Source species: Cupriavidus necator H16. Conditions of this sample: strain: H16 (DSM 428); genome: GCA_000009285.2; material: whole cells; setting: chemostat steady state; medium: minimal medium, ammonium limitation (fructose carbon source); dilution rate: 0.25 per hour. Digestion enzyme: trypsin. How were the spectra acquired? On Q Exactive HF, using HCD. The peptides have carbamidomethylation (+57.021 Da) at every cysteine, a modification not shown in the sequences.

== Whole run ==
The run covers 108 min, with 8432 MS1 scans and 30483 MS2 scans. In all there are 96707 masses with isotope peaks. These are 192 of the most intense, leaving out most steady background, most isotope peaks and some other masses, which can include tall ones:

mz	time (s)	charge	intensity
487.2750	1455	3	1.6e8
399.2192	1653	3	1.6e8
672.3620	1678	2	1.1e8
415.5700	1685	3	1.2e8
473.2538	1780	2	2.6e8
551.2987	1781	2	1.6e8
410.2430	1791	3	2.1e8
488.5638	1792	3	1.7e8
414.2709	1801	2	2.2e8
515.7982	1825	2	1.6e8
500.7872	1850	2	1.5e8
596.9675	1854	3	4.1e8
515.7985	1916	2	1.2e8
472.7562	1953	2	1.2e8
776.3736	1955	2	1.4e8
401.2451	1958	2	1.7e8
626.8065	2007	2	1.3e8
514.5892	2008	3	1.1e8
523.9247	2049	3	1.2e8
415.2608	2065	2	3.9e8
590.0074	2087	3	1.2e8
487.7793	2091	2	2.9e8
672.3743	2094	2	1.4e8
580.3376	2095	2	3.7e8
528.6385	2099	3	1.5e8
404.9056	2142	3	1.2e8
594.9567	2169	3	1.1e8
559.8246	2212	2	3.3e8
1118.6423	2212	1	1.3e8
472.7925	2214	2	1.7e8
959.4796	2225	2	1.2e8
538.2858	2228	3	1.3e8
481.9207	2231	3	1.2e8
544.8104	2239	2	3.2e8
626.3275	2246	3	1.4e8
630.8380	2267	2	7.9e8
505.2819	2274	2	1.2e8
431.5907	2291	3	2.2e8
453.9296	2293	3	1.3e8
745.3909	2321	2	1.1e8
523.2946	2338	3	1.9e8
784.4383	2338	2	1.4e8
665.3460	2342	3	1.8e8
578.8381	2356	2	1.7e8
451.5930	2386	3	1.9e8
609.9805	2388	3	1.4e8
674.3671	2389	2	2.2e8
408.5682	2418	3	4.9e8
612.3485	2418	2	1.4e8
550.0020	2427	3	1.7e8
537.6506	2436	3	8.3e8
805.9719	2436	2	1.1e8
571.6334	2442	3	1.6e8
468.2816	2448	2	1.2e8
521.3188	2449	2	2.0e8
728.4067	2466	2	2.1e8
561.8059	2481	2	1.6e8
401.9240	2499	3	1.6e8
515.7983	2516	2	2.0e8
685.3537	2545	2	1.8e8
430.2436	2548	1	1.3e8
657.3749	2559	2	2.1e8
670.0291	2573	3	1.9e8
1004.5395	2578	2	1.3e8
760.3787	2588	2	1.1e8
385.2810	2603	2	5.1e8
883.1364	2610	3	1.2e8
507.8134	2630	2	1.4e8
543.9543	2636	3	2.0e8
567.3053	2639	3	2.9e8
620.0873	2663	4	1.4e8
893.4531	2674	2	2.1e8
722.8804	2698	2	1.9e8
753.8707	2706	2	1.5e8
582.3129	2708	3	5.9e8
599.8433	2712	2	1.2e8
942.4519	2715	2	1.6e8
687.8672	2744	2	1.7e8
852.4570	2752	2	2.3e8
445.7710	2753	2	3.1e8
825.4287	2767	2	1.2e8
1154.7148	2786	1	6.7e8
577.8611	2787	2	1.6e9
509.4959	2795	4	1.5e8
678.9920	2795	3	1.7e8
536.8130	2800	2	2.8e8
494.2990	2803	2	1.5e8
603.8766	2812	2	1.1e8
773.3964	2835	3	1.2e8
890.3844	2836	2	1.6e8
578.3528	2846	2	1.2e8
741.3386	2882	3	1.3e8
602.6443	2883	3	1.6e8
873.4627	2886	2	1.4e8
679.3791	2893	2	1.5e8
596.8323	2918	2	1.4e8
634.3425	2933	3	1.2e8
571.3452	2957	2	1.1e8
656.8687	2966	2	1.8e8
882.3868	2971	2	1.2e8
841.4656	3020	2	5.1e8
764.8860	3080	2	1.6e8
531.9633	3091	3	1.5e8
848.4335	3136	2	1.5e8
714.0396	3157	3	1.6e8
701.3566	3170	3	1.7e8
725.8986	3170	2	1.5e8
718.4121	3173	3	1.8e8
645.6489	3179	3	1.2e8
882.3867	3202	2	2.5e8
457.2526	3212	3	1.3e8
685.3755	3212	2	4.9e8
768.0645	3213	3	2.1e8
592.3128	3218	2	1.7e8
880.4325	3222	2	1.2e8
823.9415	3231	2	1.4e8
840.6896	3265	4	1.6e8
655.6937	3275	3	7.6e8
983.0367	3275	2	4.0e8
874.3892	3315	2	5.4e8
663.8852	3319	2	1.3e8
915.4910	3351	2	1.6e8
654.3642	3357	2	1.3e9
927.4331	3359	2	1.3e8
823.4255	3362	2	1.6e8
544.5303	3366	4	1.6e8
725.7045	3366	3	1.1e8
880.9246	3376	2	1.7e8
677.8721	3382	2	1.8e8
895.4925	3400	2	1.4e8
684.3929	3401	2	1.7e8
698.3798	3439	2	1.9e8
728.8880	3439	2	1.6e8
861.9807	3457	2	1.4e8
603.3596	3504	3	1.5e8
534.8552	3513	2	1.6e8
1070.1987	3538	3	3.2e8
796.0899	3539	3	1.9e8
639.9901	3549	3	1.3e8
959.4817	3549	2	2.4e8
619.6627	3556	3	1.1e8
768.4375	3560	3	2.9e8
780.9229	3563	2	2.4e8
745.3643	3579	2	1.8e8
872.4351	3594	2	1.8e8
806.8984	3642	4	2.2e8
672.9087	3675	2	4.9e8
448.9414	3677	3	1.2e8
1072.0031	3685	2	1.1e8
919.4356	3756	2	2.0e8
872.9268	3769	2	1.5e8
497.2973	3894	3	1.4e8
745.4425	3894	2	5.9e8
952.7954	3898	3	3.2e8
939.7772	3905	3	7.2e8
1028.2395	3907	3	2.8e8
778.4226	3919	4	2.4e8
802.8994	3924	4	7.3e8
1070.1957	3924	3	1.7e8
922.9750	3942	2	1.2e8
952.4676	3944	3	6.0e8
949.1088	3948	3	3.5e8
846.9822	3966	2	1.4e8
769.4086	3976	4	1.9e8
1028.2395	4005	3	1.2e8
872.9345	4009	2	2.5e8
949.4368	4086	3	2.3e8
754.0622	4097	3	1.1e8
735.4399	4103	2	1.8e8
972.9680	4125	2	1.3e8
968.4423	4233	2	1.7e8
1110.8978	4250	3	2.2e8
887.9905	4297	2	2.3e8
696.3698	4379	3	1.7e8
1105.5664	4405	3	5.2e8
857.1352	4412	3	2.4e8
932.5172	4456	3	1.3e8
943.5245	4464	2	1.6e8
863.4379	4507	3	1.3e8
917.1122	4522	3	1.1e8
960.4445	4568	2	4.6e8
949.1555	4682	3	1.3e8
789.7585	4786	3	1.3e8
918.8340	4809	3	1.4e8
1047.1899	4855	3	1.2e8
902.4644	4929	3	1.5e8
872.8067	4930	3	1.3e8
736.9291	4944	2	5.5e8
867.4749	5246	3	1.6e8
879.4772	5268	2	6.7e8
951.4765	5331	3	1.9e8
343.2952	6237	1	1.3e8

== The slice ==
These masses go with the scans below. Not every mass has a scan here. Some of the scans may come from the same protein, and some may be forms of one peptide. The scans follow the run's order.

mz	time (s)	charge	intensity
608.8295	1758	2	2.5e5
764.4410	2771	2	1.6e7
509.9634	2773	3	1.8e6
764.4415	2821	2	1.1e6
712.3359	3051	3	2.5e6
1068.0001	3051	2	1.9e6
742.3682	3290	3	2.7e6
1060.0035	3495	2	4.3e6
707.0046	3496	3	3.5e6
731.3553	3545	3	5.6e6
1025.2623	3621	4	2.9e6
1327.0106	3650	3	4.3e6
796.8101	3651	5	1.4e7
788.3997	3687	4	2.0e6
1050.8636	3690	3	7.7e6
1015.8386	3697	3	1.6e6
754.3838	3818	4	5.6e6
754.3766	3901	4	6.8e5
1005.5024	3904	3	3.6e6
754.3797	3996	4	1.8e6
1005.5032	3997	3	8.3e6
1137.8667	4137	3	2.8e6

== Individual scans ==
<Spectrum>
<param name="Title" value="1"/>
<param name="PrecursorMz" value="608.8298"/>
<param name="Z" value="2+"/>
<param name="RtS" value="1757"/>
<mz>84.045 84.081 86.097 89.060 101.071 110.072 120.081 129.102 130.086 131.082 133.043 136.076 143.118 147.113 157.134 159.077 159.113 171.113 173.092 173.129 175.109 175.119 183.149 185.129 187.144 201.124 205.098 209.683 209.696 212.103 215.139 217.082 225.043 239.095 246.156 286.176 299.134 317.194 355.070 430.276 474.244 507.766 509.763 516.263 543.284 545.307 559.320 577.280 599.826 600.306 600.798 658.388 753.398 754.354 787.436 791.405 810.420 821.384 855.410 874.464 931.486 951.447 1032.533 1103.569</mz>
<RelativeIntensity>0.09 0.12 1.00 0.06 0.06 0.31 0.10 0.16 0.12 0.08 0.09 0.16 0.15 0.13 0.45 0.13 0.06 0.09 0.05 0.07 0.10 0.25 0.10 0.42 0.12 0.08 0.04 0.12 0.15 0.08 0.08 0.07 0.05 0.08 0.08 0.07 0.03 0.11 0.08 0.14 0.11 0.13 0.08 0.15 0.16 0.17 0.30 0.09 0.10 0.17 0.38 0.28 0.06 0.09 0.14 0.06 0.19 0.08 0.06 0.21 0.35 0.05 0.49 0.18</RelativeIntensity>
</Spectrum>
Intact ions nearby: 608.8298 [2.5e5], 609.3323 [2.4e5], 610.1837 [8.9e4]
Leading candidate: IATGSEVEIAAR, 0.99
Protein: Transketolase, plasmid (cbbTP, P21726)
Fragment matches:
y1: 175.119
y2: 246.156
y3: 317.194
y4: 430.276
y5: 559.320
y6: 658.388
y7: 787.436
y8: 874.464
y9: 931.486
y10: 1032.533
y11: 1103.569
b2: 185.129
b3: 286.176
y10-H2O 2+: 507.766
y11-H2O 2+: 543.284
a2: 157.134
parent-H2O 2+: 599.826
internal TG-CO: 131.082
internal TG: 159.077
internal AT: 173.092
internal SE: 217.082
immonium E-H2O: 84.045
immonium L/I: 86.097

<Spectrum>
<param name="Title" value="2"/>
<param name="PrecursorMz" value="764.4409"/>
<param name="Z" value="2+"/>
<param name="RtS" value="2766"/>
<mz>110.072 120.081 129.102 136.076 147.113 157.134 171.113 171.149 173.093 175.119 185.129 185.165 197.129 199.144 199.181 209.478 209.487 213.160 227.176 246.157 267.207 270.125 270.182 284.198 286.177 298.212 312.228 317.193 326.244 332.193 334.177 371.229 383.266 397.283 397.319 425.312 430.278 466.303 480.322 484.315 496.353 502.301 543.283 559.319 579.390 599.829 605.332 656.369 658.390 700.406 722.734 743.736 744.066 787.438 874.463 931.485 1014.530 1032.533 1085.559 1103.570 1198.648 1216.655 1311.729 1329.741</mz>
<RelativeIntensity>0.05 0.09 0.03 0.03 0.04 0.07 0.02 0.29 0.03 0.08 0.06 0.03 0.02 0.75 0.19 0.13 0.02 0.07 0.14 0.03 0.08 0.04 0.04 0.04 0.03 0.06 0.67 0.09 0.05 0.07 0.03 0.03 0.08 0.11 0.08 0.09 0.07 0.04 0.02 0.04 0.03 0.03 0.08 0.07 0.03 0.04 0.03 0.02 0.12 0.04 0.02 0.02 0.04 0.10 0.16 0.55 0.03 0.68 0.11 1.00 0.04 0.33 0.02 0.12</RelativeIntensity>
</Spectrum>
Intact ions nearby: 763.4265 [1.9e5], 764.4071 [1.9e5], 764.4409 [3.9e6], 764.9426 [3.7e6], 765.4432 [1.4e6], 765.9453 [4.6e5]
Relative to scan 1, this peptide measures about 311.22 Da heavier. The peaks in common include scan 1's y4, y5, y6, y7, y8, y9, y10 and y11. Moved by the same mass: that scan's b2 to 496.353 (b5 here).
Leading candidate: VVLIATGSEVEIAAR, 0.99
Protein: Transketolase, plasmid (cbbTP, P21726)
Fragment matches:
y1: 175.119
y2: 246.157
y3: 317.193
y4: 430.278
y5: 559.319
y6: 658.390
y7: 787.438
y8: 874.463
y9: 931.485
y10: 1032.533
y11: 1103.570
y12: 1216.655
y13: 1329.741
b2: 199.144
b3: 312.228
b4: 425.312
b5: 496.353
y10-H2O: 1014.530
y11-H2O: 1085.559
y11-H2O 2+: 543.283
y12-H2O: 1198.648
y12-H2O 2+: 599.829
y13-H2O: 1311.729
y13-H2O 2+: 656.369
b6-H2O: 579.390
a2: 171.149
a4: 397.319
internal IA-CO: 157.134
internal AT: 173.093
internal IA: 185.129
internal VL-CO: 185.165
internal LI-CO: 199.181
internal VL: 213.160
internal LI: 227.176
internal IAT: 286.177
internal LIA: 298.212
internal VLI: 326.244
internal VLIA: 397.283

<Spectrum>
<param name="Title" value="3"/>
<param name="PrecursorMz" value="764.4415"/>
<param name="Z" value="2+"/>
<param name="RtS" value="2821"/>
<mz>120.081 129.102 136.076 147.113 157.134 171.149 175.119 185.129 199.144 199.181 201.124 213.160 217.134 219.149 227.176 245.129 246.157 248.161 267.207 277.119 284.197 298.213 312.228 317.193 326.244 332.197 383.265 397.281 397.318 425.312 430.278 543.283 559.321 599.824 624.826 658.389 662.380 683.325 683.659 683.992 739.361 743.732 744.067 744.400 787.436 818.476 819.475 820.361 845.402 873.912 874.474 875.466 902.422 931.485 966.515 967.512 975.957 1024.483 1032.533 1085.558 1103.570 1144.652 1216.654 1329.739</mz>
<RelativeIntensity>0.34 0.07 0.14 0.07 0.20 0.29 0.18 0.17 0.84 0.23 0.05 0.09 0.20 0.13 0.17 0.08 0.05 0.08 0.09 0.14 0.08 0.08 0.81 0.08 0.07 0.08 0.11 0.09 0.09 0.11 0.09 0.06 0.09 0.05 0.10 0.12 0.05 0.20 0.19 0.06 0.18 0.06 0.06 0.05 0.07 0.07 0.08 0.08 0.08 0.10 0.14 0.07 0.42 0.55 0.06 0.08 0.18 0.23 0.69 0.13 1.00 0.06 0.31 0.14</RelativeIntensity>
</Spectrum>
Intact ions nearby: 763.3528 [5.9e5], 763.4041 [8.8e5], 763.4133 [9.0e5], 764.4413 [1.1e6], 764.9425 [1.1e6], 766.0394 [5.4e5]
Same precursor as scan 2. Shared peaks include scan 2's y5, y6, y7, y9, y10, y11, y12 and y13.
Leading candidate: VVLIATGSEVEIAAR, 0.99
Protein: Transketolase, plasmid (cbbTP, P21726)
Fragment matches:
y1: 175.119
y2: 246.157
y3: 317.193
y4: 430.278
y5: 559.321
y6: 658.389
y7: 787.436
y9: 931.485
y10: 1032.533
y11: 1103.570
y12: 1216.654
y13: 1329.739
b2: 199.144
b3: 312.228
b4: 425.312
y11-H2O: 1085.558
y11-H2O 2+: 543.283
y12-H2O 2+: 599.824
a2: 171.149
a4: 397.318
internal IA-CO: 157.134
internal IA: 185.129
internal LI-CO: 199.181
internal VL: 213.160
internal LI: 227.176
internal LIA: 298.213
internal VLI: 326.244
internal VLIA: 397.281

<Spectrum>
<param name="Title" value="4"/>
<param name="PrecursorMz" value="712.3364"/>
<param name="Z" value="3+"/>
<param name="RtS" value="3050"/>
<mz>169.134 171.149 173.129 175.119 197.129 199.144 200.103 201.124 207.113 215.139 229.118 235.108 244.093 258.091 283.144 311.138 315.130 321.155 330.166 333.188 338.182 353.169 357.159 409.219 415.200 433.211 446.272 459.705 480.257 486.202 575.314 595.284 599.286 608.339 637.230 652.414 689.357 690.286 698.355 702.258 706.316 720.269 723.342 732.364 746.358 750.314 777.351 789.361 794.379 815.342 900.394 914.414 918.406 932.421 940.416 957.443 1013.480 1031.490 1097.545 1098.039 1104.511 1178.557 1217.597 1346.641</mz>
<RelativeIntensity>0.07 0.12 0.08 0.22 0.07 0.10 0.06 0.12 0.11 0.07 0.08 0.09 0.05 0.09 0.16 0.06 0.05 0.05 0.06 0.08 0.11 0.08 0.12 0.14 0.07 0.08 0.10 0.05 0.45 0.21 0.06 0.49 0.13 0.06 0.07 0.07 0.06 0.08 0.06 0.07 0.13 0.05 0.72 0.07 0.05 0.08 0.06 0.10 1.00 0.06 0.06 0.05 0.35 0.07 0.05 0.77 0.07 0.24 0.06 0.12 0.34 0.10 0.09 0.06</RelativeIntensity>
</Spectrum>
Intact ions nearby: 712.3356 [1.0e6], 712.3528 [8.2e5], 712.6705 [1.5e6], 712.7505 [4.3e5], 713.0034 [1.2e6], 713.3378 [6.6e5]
Leading candidate: VVSM(+15.99)PCVELFYAQDAAYR, 0.99
Protein: Transketolase, plasmid (cbbTP, P21726)
Fragment matches:
y1: 175.119
y2: 338.182
y3: 409.219
y4: 480.257
y5: 595.284
y6: 723.342
y7: 794.379
y8: 957.443
y9: 1104.511
y10: 1217.597
y11: 1346.641
b2: 199.144
b4: 433.211
b7: 789.361
b8: 918.406
b9: 1031.490
b10: 1178.557
y2-NH3: 321.155
y6-NH3: 706.316
y6-H2O 2+: 353.169
y7-NH3: 777.351
y8-NH3: 940.416
b4-H2O: 415.200
b8-H2O: 900.394
b9-H2O: 1013.480
a2: 171.149
internal AQ: 200.103
internal VE-CO: 201.124
internal YA-CO: 207.113
internal VE: 229.118
internal YA: 235.108
internal QD: 244.093
internal PC: 258.091
internal FY-CO: 283.144
internal FY: 311.138
internal AQD: 315.130
internal PCV: 357.159
internal PCVE: 486.202
internal PCVEL: 599.286
internal PCVELF: 746.358

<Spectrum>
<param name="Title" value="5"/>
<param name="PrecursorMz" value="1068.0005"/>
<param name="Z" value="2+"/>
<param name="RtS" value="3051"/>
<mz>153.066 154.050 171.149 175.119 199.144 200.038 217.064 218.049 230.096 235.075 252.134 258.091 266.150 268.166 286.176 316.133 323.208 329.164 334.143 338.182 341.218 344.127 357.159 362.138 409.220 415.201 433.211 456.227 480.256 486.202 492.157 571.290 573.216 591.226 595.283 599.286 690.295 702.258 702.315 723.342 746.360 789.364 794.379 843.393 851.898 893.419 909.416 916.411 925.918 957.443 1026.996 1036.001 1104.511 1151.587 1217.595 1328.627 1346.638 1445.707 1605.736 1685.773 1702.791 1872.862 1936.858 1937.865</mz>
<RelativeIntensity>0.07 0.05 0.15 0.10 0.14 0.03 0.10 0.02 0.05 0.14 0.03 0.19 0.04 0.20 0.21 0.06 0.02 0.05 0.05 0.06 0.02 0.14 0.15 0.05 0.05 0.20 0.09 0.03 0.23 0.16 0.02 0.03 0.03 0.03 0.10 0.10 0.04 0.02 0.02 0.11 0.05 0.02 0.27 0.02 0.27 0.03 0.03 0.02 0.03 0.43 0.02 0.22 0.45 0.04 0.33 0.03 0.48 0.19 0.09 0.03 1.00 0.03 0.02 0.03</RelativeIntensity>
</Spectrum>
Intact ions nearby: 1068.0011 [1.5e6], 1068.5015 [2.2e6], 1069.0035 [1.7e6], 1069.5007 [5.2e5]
The same neutral mass as scan 4, in a different charge state and at about the same time. Recurring here: scan 4's y4, y5, y6, y7, y8, y9, y10 and y11.
Leading candidate: VVSM(+15.99)PCVELFYAQDAAYR, 0.99
Protein: Transketolase, plasmid (cbbTP, P21726)
Fragment matches:
y1: 175.119
y2: 338.182
y3: 409.220
y4: 480.256
y5: 595.283
y6: 723.342
y7: 794.379
y8: 957.443
y9: 1104.511
y10: 1217.595
y11: 1346.638
y12: 1445.707
y13: 1605.736
y14: 1702.791
y14 2+: 851.898
y16: 1936.858
b2: 199.144
b3: 286.176
b4: 433.211
b6: 690.295
b7: 789.364
y11-H2O: 1328.627
y14-NH3: 1685.773
y14-NH3 2+: 843.393
y15-H2O 2+: 916.411
y16-CH4SO: 1872.862
b3-H2O: 268.166
b4-H2O: 415.201
a2: 171.149
parent-CH4SO 2+: 1036.001
internal SM(+15.99)-H2O: 217.064
internal PC-CO: 230.096
internal SM(+15.99): 235.075
internal PC: 258.091
internal VSM(+15.99)-H2O: 316.133
internal VSM(+15.99): 334.143
internal PCV: 357.159
internal PCVE: 486.202
internal SM(+15.99)PC: 492.157
internal PCVEL: 599.286
y16 13C: 1937.865

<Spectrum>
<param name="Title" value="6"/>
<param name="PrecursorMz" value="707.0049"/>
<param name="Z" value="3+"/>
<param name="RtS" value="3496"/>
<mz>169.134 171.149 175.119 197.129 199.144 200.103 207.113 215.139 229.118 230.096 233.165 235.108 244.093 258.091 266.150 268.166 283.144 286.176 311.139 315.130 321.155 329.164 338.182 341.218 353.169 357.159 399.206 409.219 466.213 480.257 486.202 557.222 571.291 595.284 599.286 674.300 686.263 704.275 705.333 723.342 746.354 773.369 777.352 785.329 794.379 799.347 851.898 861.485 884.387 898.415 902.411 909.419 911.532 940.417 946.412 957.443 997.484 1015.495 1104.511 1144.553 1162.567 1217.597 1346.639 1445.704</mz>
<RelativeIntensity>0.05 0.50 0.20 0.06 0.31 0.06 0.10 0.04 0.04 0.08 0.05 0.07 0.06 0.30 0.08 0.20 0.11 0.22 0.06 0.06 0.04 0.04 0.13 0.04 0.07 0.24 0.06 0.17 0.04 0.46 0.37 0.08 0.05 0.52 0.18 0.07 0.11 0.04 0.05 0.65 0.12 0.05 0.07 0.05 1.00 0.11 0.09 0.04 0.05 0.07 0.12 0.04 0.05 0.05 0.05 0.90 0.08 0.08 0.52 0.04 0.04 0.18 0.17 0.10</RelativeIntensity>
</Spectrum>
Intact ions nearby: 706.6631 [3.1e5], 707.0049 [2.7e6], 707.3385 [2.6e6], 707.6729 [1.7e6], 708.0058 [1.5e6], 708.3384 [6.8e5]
Compared with scan 5, this peptide measures about 15.99 Da lighter. Shared peaks include scan 5's y6, y7, y8, y9, y10, y11, y12 and y14 2+. Moved by the same mass: that scan's b6 to 674.300, b7 to 773.369.
Leading candidate: VVSMPCVELFYAQDAAYR, 0.99
Protein: Transketolase, plasmid (cbbTP, P21726)
Fragment matches:
y1: 175.119
y2: 338.182
y3: 409.219
y4: 480.257
y5: 595.284
y6: 723.342
y7: 794.379
y8: 957.443
y9: 1104.511
y10: 1217.597
y11: 1346.639
y12: 1445.704
y14 2+: 851.898
b2: 199.144
b3: 286.176
b6: 674.300
b7: 773.369
b8: 902.411
b9: 1015.495
b10: 1162.567
y2-NH3: 321.155
y6-H2O: 705.333
y6-H2O 2+: 353.169
y7-NH3: 777.352
y8-NH3: 940.417
b3-H2O: 268.166
b4-H2O: 399.206
b9-H2O: 997.484
b10-H2O: 1144.553
a2: 171.149
internal AQ: 200.103
internal YA-CO: 207.113
internal VE: 229.118
internal PC-CO: 230.096
internal YA: 235.108
internal QD: 244.093
internal PC: 258.091
internal FY-CO: 283.144
internal FY: 311.139
internal AQD: 315.130
internal PCV: 357.159
internal PCVE: 486.202
internal PCVEL: 599.286
internal PCVELF: 746.354

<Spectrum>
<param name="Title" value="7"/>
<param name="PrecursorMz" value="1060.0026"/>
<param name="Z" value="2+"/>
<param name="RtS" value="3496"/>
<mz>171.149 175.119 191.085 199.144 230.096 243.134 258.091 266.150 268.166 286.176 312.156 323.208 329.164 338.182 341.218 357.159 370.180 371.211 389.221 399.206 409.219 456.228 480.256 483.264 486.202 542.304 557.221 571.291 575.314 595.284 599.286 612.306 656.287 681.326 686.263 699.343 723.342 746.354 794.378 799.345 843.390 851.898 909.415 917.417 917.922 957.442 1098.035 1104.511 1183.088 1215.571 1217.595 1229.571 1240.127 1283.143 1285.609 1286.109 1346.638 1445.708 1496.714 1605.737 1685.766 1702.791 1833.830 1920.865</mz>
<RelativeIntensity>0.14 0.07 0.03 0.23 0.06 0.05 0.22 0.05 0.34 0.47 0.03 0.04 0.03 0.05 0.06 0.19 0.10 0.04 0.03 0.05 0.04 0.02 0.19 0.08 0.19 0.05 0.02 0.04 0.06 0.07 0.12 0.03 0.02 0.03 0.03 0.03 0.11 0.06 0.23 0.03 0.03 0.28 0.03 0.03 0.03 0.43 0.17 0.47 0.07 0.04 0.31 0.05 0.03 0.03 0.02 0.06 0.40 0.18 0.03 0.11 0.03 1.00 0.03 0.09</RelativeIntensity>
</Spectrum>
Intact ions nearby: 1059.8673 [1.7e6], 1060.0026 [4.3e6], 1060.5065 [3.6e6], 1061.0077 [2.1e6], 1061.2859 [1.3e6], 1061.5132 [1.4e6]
Same neutral mass as scan 6, in a different charge state and at about the same time. Shared peaks include that scan's y6, y7, y8, y9, y10, y11, y12 and y14 2+.
Leading candidate: VVSMPCVELFYAQDAAYR, 0.99
Protein: Transketolase, plasmid (cbbTP, P21726)
Fragment matches:
y1: 175.119
y2: 338.182
y3: 409.219
y4: 480.256
y5: 595.284
y6: 723.342
y7: 794.378
y8: 957.442
y9: 1104.511
y10: 1217.595
y11: 1346.638
y12: 1445.708
y13: 1605.737
y14: 1702.791
y14 2+: 851.898
y15: 1833.830
y15 2+: 917.417
y16: 1920.865
b2: 199.144
b3: 286.176
y14-NH3: 1685.766
y14-NH3 2+: 843.390
b3-H2O: 268.166
b4-H2O: 399.206
b6-H2O: 656.287
a2: 171.149
internal PC-CO: 230.096
internal EL: 243.134
internal PC: 258.091
internal PCV: 357.159
internal PCVE: 486.202
internal PCVEL: 599.286
internal PCVELF: 746.354
y15 2+ 13C: 917.922

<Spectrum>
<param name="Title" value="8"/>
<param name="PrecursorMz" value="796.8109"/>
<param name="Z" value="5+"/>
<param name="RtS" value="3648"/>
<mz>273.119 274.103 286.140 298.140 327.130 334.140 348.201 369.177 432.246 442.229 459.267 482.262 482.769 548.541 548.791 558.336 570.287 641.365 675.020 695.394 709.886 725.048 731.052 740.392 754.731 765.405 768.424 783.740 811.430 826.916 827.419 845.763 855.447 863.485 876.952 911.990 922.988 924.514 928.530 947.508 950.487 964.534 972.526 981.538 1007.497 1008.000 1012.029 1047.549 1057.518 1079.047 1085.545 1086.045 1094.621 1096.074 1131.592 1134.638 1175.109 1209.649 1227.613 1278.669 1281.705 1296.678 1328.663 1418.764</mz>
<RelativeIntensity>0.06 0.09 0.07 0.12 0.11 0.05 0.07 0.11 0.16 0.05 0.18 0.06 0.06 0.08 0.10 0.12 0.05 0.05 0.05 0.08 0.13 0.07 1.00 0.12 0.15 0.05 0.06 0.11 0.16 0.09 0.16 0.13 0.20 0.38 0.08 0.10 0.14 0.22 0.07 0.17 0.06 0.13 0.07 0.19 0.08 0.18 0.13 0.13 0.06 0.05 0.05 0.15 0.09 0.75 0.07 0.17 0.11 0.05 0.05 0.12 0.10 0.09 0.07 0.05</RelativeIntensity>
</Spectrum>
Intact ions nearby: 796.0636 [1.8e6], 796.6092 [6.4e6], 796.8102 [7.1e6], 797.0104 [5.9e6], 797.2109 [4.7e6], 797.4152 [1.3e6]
Leading candidate: GVVGEQGLALGIDSFGESAPAEALYQHFGLTPAHVAAAAR as its M+2 isotope, 0.99
Protein: Transketolase, plasmid (cbbTP, P21726)
Fragment matches:
y5: 459.267
y6: 558.336
y7: 695.394
y7 2+: 348.201
y9: 863.485
y9 2+: 432.246
y10: 964.534
y10 2+: 482.769
y12: 1134.638
y13: 1281.705
y14: 1418.764
y14 2+: 709.886
y16 2+: 855.447
y17 2+: 911.990
y18 2+: 947.508
y19 2+: 1012.029
y19 3+: 675.020
y20 2+: 1047.549
y21 2+: 1096.074
y21 3+: 731.052
y22 2+: 1131.592
y22 3+: 754.731
y23 2+: 1175.109
y23 3+: 783.740
y25 3+: 845.763
b5: 442.229
b6: 570.287
b8: 740.392
b9: 811.430
b10: 924.514
b11: 981.538
b12: 1094.621
b13: 1209.649
b14: 1296.678
y15-NH3 2+: 765.405
b14-H2O: 1278.669
internal GES: 274.103
internal VGE: 286.140
internal PAE: 298.140
internal FGE: 334.140
internal APAE: 369.177
internal PAEAL: 482.262

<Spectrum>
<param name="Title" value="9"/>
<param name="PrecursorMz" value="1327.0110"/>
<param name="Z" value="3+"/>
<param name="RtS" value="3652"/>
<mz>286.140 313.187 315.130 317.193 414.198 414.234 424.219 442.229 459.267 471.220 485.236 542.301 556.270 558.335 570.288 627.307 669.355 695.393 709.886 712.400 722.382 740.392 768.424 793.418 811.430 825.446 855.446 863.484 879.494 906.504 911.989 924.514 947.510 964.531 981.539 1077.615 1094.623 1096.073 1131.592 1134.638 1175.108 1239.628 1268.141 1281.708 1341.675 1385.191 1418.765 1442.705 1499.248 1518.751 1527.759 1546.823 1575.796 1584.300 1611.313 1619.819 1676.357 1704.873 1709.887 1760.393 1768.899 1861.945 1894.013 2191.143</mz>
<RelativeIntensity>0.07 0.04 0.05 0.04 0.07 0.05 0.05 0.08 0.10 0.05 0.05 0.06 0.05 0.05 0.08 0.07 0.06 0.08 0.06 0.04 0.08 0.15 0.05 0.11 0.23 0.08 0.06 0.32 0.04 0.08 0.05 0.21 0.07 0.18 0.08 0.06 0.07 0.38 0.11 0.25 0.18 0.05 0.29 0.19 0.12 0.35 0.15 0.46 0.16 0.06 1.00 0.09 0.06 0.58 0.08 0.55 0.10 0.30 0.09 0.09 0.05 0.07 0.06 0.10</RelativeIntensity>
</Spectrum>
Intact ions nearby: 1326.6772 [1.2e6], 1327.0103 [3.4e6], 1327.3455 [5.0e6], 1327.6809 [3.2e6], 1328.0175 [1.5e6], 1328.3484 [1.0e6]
Leading candidate: GVVGEQGLALGIDSFGESAPAEALYQHFGLTPAHVAAAAR as its M+1 isotope, 0.99
Protein: Transketolase, plasmid (cbbTP, P21726)
Fragment matches:
y3: 317.193
y5: 459.267
y6: 558.335
y7: 695.393
y9: 863.484
y10: 964.531
y11: 1077.615
y12: 1134.638
y13: 1281.708
y14: 1418.765
y14 2+: 709.886
y15: 1546.823
y16: 1709.887
y16 2+: 855.446
y17 2+: 911.989
y18: 1894.013
y18 2+: 947.510
y21: 2191.143
y21 2+: 1096.073
y22 2+: 1131.592
y23 2+: 1175.108
y24 2+: 1239.628
y25 2+: 1268.141
y26 2+: 1341.675
y27 2+: 1385.191
y28 2+: 1442.705
y29 2+: 1499.248
y30 2+: 1527.759
y31 2+: 1584.300
y32 2+: 1619.819
y33 2+: 1676.357
y34 2+: 1704.873
y35 2+: 1768.899
y37 2+: 1861.945
b4: 313.187
b5: 442.229
b6: 570.288
b7: 627.307
b8: 740.392
b9: 811.430
b10: 924.514
b11: 981.539
b12: 1094.623
b35 2+: 1760.393
y30-H2O 2+: 1518.751
y31-NH3 2+: 1575.796
y32-NH3 2+: 1611.313
b5-H2O: 424.219
b8-H2O: 722.382
b9-H2O: 793.418
b10-H2O: 906.504
a5: 414.234
a8: 712.400
internal VGE: 286.140
internal GEQ: 315.130
internal VGEQ: 414.198

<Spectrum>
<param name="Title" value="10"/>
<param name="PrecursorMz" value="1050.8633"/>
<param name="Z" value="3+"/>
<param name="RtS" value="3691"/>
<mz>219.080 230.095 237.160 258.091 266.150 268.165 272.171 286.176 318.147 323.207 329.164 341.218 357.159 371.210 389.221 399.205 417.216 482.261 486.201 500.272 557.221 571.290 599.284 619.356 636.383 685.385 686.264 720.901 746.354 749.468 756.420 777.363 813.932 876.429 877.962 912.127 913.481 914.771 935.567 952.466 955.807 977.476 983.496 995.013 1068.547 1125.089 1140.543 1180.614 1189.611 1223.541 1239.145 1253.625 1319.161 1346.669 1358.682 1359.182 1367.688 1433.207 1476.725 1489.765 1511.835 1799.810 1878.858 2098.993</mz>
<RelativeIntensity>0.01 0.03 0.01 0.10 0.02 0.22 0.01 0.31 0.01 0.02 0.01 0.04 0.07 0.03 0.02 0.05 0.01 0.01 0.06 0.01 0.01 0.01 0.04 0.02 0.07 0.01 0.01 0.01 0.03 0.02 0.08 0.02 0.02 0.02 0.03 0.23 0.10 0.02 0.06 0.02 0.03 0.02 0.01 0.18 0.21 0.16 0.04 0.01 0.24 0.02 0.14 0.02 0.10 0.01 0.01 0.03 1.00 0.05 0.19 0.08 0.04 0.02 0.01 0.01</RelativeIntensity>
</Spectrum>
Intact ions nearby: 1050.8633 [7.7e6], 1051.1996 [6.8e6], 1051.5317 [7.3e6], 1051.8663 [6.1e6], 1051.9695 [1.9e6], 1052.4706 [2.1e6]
Relative to scan 6, this peptide measures about 1031.58 Da heavier. The peaks in common include that scan's b3. Moved by the same mass, divided by the ion's charge: that scan's y4 to 1511.835 (y14 here), y14 2+ to 1367.688 (y24 2+ here).
Leading candidate: VVSMPCVELFYAQDAAYRDSVLPPGLPR, 0.99
Protein: Transketolase, plasmid (cbbTP, P21726)
Fragment matches:
y2: 272.171
y6: 636.383
y7: 749.468
y9: 935.567
y12 2+: 685.385
y13 2+: 720.901
y14: 1511.835
y14 2+: 756.420
y15 2+: 813.932
y16 2+: 877.962
y17 2+: 913.481
y18 2+: 995.013
y19 2+: 1068.547
y20 2+: 1125.089
y21 2+: 1189.611
y22 2+: 1239.145
y23 2+: 1319.161
y24 2+: 1367.688
y25 2+: 1433.207
y25 3+: 955.807
y26 2+: 1476.725
b3: 286.176
b4: 417.216
y6-NH3: 619.356
y21-H2O 2+: 1180.614
y24-H2O 2+: 1358.682
y24-NH3 2+: 1359.182
b3-H2O: 268.165
b4-H2O: 399.205
a4: 389.221
internal SM: 219.080
internal PC-CO: 230.095
internal PC: 258.091
internal VSM: 318.147
internal PCV: 357.159
internal PCVE: 486.201
internal PCVEL: 599.284
internal PCVELF: 746.354

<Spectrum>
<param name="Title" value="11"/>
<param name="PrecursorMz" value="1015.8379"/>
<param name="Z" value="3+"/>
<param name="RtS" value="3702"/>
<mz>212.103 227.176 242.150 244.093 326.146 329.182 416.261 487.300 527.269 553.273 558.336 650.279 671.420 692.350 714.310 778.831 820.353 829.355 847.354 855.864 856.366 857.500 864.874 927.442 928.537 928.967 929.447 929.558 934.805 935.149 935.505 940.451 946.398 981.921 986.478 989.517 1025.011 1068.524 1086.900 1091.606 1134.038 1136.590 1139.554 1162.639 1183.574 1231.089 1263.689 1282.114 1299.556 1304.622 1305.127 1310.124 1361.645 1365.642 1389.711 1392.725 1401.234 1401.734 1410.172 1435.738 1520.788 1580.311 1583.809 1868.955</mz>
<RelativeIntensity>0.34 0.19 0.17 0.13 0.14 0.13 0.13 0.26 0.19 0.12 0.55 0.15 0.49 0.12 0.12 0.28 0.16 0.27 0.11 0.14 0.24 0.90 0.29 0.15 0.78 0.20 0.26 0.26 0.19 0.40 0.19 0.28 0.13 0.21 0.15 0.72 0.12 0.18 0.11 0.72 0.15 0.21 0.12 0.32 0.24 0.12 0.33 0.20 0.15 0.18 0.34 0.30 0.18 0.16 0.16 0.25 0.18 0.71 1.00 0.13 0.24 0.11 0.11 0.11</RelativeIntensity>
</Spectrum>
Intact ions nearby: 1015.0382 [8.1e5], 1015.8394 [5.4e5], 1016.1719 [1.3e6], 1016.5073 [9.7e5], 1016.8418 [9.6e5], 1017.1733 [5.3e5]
Leading candidate: LIPNNQVW(+31.99)RPCDGAETAYAWLAALQR, 0.90
Protein: Transketolase, plasmid (cbbTP, P21726)
Fragment matches:
y3: 416.261
y4: 487.300
y5: 558.336
y6: 671.420
y7: 857.500
y8: 928.537
y9: 1091.606
y10: 1162.639
y11: 1263.689
y12: 1392.725
y14: 1520.788
y18 2+: 1025.011
y19 2+: 1134.038
y20 2+: 1183.574
y22 2+: 1304.622
y23 2+: 1361.645
y24 2+: 1410.172
y24 3+: 940.451
b2: 227.176
b9-NH3: 1136.590
internal PN: 212.103
internal LQ: 242.150
internal DGA: 244.093
internal PNN: 326.146
internal PNNQV: 553.273
y22 2+ 13C: 1305.127

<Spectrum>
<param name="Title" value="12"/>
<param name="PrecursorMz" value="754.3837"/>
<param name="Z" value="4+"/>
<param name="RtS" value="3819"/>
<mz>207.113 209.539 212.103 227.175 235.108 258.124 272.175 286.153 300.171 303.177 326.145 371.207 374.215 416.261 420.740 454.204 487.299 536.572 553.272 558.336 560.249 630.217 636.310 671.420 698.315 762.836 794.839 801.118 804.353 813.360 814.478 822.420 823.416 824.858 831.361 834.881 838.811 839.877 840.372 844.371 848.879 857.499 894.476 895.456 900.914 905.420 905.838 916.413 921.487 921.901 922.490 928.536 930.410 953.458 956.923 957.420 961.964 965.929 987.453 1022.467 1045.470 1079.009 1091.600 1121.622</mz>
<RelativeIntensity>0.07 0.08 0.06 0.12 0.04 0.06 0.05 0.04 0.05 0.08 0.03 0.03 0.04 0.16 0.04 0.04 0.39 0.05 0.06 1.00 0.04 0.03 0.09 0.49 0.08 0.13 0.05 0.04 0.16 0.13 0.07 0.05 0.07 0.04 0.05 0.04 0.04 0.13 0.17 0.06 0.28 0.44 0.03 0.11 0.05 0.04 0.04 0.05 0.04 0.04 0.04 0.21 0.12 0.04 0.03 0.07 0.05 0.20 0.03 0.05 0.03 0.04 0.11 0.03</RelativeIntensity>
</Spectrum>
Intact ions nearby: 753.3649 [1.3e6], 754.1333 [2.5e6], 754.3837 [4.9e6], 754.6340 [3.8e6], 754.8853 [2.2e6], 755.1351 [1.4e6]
Leading candidate: LIPNNQVWRPCDGAETAYAWLAALQR as its M+1 isotope, 0.90
Protein: Transketolase, plasmid (cbbTP, P21726)
Fragment matches:
y2: 303.177
y3: 416.261
y4: 487.299
y5: 558.336
y6: 671.420
y7: 857.499
y8: 928.536
y9: 1091.600
b2: 227.175
b9: 1121.622
b17 2+: 961.964
b19 2+: 1079.009
y2-NH3: 286.153
y7-NH3 2+: 420.740
b17-NH3 2+: 953.458
internal AY-CO: 207.113
internal PN: 212.103
internal AY: 235.108
internal AW: 258.124
internal WL-CO: 272.175
internal WL: 300.171
internal PNN: 326.145
internal AWL: 371.207
internal PNNQ: 454.204
internal PNNQV: 553.272
internal PCDGAE: 630.217

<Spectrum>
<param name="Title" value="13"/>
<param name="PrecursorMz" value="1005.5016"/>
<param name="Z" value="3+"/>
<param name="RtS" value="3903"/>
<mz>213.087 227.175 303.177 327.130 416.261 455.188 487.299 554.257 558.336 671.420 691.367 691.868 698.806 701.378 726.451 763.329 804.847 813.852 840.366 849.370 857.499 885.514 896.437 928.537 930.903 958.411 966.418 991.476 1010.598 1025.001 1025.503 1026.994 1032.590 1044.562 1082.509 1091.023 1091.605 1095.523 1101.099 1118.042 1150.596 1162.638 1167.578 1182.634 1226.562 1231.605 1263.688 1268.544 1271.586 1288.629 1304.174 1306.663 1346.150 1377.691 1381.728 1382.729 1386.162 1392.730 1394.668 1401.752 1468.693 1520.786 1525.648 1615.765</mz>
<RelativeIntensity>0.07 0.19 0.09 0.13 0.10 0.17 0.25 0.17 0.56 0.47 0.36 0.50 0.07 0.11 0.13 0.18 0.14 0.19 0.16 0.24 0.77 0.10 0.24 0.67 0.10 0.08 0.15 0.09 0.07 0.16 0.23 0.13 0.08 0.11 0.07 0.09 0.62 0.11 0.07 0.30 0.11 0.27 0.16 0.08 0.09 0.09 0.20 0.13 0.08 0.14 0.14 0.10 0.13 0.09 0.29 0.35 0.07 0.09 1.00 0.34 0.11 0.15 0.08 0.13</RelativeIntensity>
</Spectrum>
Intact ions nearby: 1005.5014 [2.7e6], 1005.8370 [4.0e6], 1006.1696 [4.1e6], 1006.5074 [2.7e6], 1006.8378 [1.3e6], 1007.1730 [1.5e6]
Compared with scan 11, the neutral mass is about 31.01 Da lighter. Shared peaks include that scan's y7, y8, y9, y10, y11, y12, y14 and y18 2+. Moved by the same mass, divided by the ion's charge: scan 11's y23 2+ to 1346.150, y24 2+ to 1394.668.
Leading candidate: LIPN(+0.98)NQVWRPCDGAETAYAWLAALQR, 0.85
Protein: Transketolase, plasmid (cbbTP, P21726)
Fragment matches:
y2: 303.177
y3: 416.261
y4: 487.299
y5: 558.336
y6: 671.420
y7: 857.499
y8: 928.537
y9: 1091.605
y10: 1162.638
y11: 1263.688
y12: 1392.730
y14: 1520.786
y18 2+: 1025.001
y19 2+: 1118.042
y20 2+: 1167.578
y21 2+: 1231.605
y22 2+: 1288.629
y23 2+: 1346.150
y24 2+: 1394.668
b2: 227.175
y24-NH3 2+: 1386.162
internal PN(+0.98): 213.087
internal PN(+0.98)N: 327.130
internal PN(+0.98)NQ: 455.188
internal PN(+0.98)NQV: 554.257
y18 2+ 13C: 1025.503

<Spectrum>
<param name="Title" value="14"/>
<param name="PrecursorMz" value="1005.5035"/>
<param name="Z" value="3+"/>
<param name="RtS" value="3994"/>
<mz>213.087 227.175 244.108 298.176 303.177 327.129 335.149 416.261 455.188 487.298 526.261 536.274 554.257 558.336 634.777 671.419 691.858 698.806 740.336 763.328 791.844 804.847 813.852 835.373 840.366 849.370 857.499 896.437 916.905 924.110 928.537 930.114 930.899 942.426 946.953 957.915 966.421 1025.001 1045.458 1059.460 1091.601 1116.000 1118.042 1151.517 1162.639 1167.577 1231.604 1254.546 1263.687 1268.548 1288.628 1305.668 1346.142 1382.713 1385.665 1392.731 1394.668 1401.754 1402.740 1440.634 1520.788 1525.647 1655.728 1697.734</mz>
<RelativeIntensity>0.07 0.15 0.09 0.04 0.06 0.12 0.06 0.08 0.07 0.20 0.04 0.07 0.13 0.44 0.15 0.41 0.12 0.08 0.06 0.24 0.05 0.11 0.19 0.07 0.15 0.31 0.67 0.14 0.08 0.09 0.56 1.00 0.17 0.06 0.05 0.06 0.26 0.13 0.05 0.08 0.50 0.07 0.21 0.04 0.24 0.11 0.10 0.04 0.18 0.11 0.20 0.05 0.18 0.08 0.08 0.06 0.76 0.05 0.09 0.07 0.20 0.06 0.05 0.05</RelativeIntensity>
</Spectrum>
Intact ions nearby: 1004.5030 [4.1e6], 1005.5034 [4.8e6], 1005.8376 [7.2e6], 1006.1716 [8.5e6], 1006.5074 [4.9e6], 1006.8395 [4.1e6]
Same precursor as scan 13, but 2 min later. The peaks in common include scan 13's y14, y18 2+, y19 2+, y20 2+, y21 2+, y22 2+, y23 2+ and y24 2+.
Leading candidate: LIPN(+0.98)NQVWRPCDGAETAYAWLAALQR, 0.85
Protein: Transketolase, plasmid (cbbTP, P21726)
Fragment matches:
y2: 303.177
y3: 416.261
y4: 487.298
y5: 558.336
y6: 671.419
y7: 857.499
y8: 928.537
y9: 1091.601
y10: 1162.639
y11: 1263.687
y12: 1392.731
y14: 1520.788
y17 2+: 946.953
y18 2+: 1025.001
y19 2+: 1118.042
y20 2+: 1167.577
y21 2+: 1231.604
y22 2+: 1288.628
y23 2+: 1346.142
y24 2+: 1394.668
y24 3+: 930.114
b2: 227.175
y24-H2O 2+: 1385.665
b5-NH3: 536.274
internal PN(+0.98): 213.087
internal PN(+0.98)N: 327.129
internal PN(+0.98)NQ: 455.188
internal PN(+0.98)NQV: 554.257
internal PN(+0.98)NQVW: 740.336

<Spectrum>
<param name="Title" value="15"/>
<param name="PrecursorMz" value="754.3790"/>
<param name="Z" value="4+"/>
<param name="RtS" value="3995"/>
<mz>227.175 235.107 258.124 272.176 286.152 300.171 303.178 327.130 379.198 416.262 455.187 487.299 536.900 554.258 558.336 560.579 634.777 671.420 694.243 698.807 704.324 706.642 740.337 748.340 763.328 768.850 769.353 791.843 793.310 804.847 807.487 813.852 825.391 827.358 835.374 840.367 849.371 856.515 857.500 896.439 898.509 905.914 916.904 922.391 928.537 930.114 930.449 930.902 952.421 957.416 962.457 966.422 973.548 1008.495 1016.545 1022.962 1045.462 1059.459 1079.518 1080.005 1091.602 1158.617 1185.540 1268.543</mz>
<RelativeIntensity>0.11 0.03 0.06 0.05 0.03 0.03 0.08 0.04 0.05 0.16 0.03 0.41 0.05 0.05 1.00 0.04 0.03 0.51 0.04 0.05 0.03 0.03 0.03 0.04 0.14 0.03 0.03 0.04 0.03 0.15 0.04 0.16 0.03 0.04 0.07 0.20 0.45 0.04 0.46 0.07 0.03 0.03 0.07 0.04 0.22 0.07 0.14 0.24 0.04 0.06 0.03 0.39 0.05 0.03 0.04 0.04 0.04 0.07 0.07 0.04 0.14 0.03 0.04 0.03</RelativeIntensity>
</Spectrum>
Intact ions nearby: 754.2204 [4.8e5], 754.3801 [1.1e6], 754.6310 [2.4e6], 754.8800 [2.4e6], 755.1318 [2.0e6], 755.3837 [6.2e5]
Leading candidate: LIPNN(+0.98)QVWRPCDGAETAYAWLAALQR, 0.40; LIPN(+0.98)NQVWRPCDGAETAYAWLAALQR, 0.40
The doubt is over which residue is modified.
Protein: Transketolase, plasmid (cbbTP, P21726), if the peptide is right
Fragment matches under the best match:
y2: 303.178
y3: 416.262
y4: 487.299
y5: 558.336
y6: 671.420
y7: 857.500
y8: 928.537
y9: 1091.602
y24 3+: 930.114
b2: 227.175
b17 2+: 962.457
y2-NH3: 286.152
internal AY: 235.107
internal AW: 258.124
internal WL-CO: 272.176
internal WL: 300.171
internal PNN(+0.98): 327.130
internal PNN(+0.98)Q: 455.187
internal PNN(+0.98)QV: 554.258
internal PNN(+0.98)QVW: 740.337
y24 3+ 13C: 930.449

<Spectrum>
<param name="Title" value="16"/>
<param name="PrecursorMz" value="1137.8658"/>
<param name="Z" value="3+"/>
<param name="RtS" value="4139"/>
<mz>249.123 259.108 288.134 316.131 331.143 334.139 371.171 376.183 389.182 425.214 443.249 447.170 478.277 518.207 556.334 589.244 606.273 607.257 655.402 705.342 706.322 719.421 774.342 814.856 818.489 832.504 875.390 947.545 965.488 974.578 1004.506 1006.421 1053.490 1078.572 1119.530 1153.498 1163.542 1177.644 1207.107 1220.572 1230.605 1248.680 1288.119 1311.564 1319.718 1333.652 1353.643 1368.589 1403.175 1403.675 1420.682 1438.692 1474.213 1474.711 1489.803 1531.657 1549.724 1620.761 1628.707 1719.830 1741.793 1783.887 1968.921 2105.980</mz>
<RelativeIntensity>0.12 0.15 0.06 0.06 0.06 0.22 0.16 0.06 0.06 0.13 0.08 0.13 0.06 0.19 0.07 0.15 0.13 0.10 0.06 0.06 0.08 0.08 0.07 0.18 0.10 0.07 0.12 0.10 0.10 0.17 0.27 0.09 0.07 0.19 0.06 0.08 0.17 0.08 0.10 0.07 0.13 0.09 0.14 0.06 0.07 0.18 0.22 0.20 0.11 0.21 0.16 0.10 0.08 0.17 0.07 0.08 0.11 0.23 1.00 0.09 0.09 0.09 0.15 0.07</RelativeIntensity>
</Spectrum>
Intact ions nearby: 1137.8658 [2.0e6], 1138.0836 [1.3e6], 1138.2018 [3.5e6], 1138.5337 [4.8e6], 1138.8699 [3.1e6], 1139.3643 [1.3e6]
Leading candidate: EFGMAAVMN(+0.98)GIALHGGLIPYGGTFMTFSDYSR, 0.98
Protein: Transketolase, plasmid (cbbTP, P21726)
Fragment matches:
y3: 425.214
y6: 774.342
y7: 875.390
y8: 1006.421
y9: 1153.498
y11: 1311.564
y12: 1368.589
y13: 1531.657
y14: 1628.707
y14 2+: 814.856
y15: 1741.793
y18: 1968.921
y19: 2105.980
y19 2+: 1053.490
y23 2+: 1230.605
y24 2+: 1288.119
y25 2+: 1353.643
y26 2+: 1403.175
y27 2+: 1438.692
y28 2+: 1474.213
b3: 334.139
b6: 607.257
b7: 706.322
b18: 1783.887
b2-H2O: 259.108
b3-H2O: 316.131
b4-H2O: 447.170
b5-H2O: 518.207
b6-H2O: 589.244
a2: 249.123
internal GMAA: 331.143
y26 2+ 13C: 1403.675
y28 2+ 13C: 1474.711

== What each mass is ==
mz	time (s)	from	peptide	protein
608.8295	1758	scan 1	IATGSEVEIAAR	cbbTP
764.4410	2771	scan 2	VVLIATGSEVEIAAR	cbbTP
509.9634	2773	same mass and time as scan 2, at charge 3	VVLIATGSEVEIAAR	cbbTP
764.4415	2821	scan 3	VVLIATGSEVEIAAR	cbbTP
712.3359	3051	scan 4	VVSM(+15.99)PCVELFYAQDAAYR	cbbTP
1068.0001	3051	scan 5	VVSM(+15.99)PCVELFYAQDAAYR	cbbTP
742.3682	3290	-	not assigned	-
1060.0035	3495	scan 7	VVSMPCVELFYAQDAAYR	cbbTP
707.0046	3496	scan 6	VVSMPCVELFYAQDAAYR	cbbTP
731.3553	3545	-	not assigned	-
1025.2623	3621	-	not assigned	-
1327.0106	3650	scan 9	GVVGEQGLALGIDSFGESAPAEALYQHFGLTPAHVAAAAR as its M+1 isotope	cbbTP
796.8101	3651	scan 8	GVVGEQGLALGIDSFGESAPAEALYQHFGLTPAHVAAAAR as its M+2 isotope	cbbTP
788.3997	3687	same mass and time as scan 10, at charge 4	VVSMPCVELFYAQDAAYRDSVLPPGLPR	cbbTP
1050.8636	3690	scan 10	VVSMPCVELFYAQDAAYRDSVLPPGLPR	cbbTP
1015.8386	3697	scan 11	LIPNNQVW(+31.99)RPCDGAETAYAWLAALQR	cbbTP
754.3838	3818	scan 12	LIPNNQVWRPCDGAETAYAWLAALQR as its M+1 isotope	cbbTP
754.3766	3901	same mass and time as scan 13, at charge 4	LIPN(+0.98)NQVWRPCDGAETAYAWLAALQR	cbbTP
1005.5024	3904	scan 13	LIPN(+0.98)NQVWRPCDGAETAYAWLAALQR	cbbTP
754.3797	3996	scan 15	LIPNN(+0.98)QVWRPCDGAETAYAWLAALQR (only a guess)	cbbTP, if the peptide is right
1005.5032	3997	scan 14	LIPN(+0.98)NQVWRPCDGAETAYAWLAALQR	cbbTP
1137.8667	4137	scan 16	EFGMAAVMN(+0.98)GIALHGGLIPYGGTFMTFSDYSR	cbbTP

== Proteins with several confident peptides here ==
- Scans 1, 2, 3, 4, 5, 6, 7, 8, 9, 10, 11, 12, 13, 14 and 16: 7 peptides of Transketolase, plasmid (cbbTP, P21726). These scans cover residues 417-448, 490-515, 557-571, 585-612 and 625-664 of its 670 residues. Scan 15 may belong here too.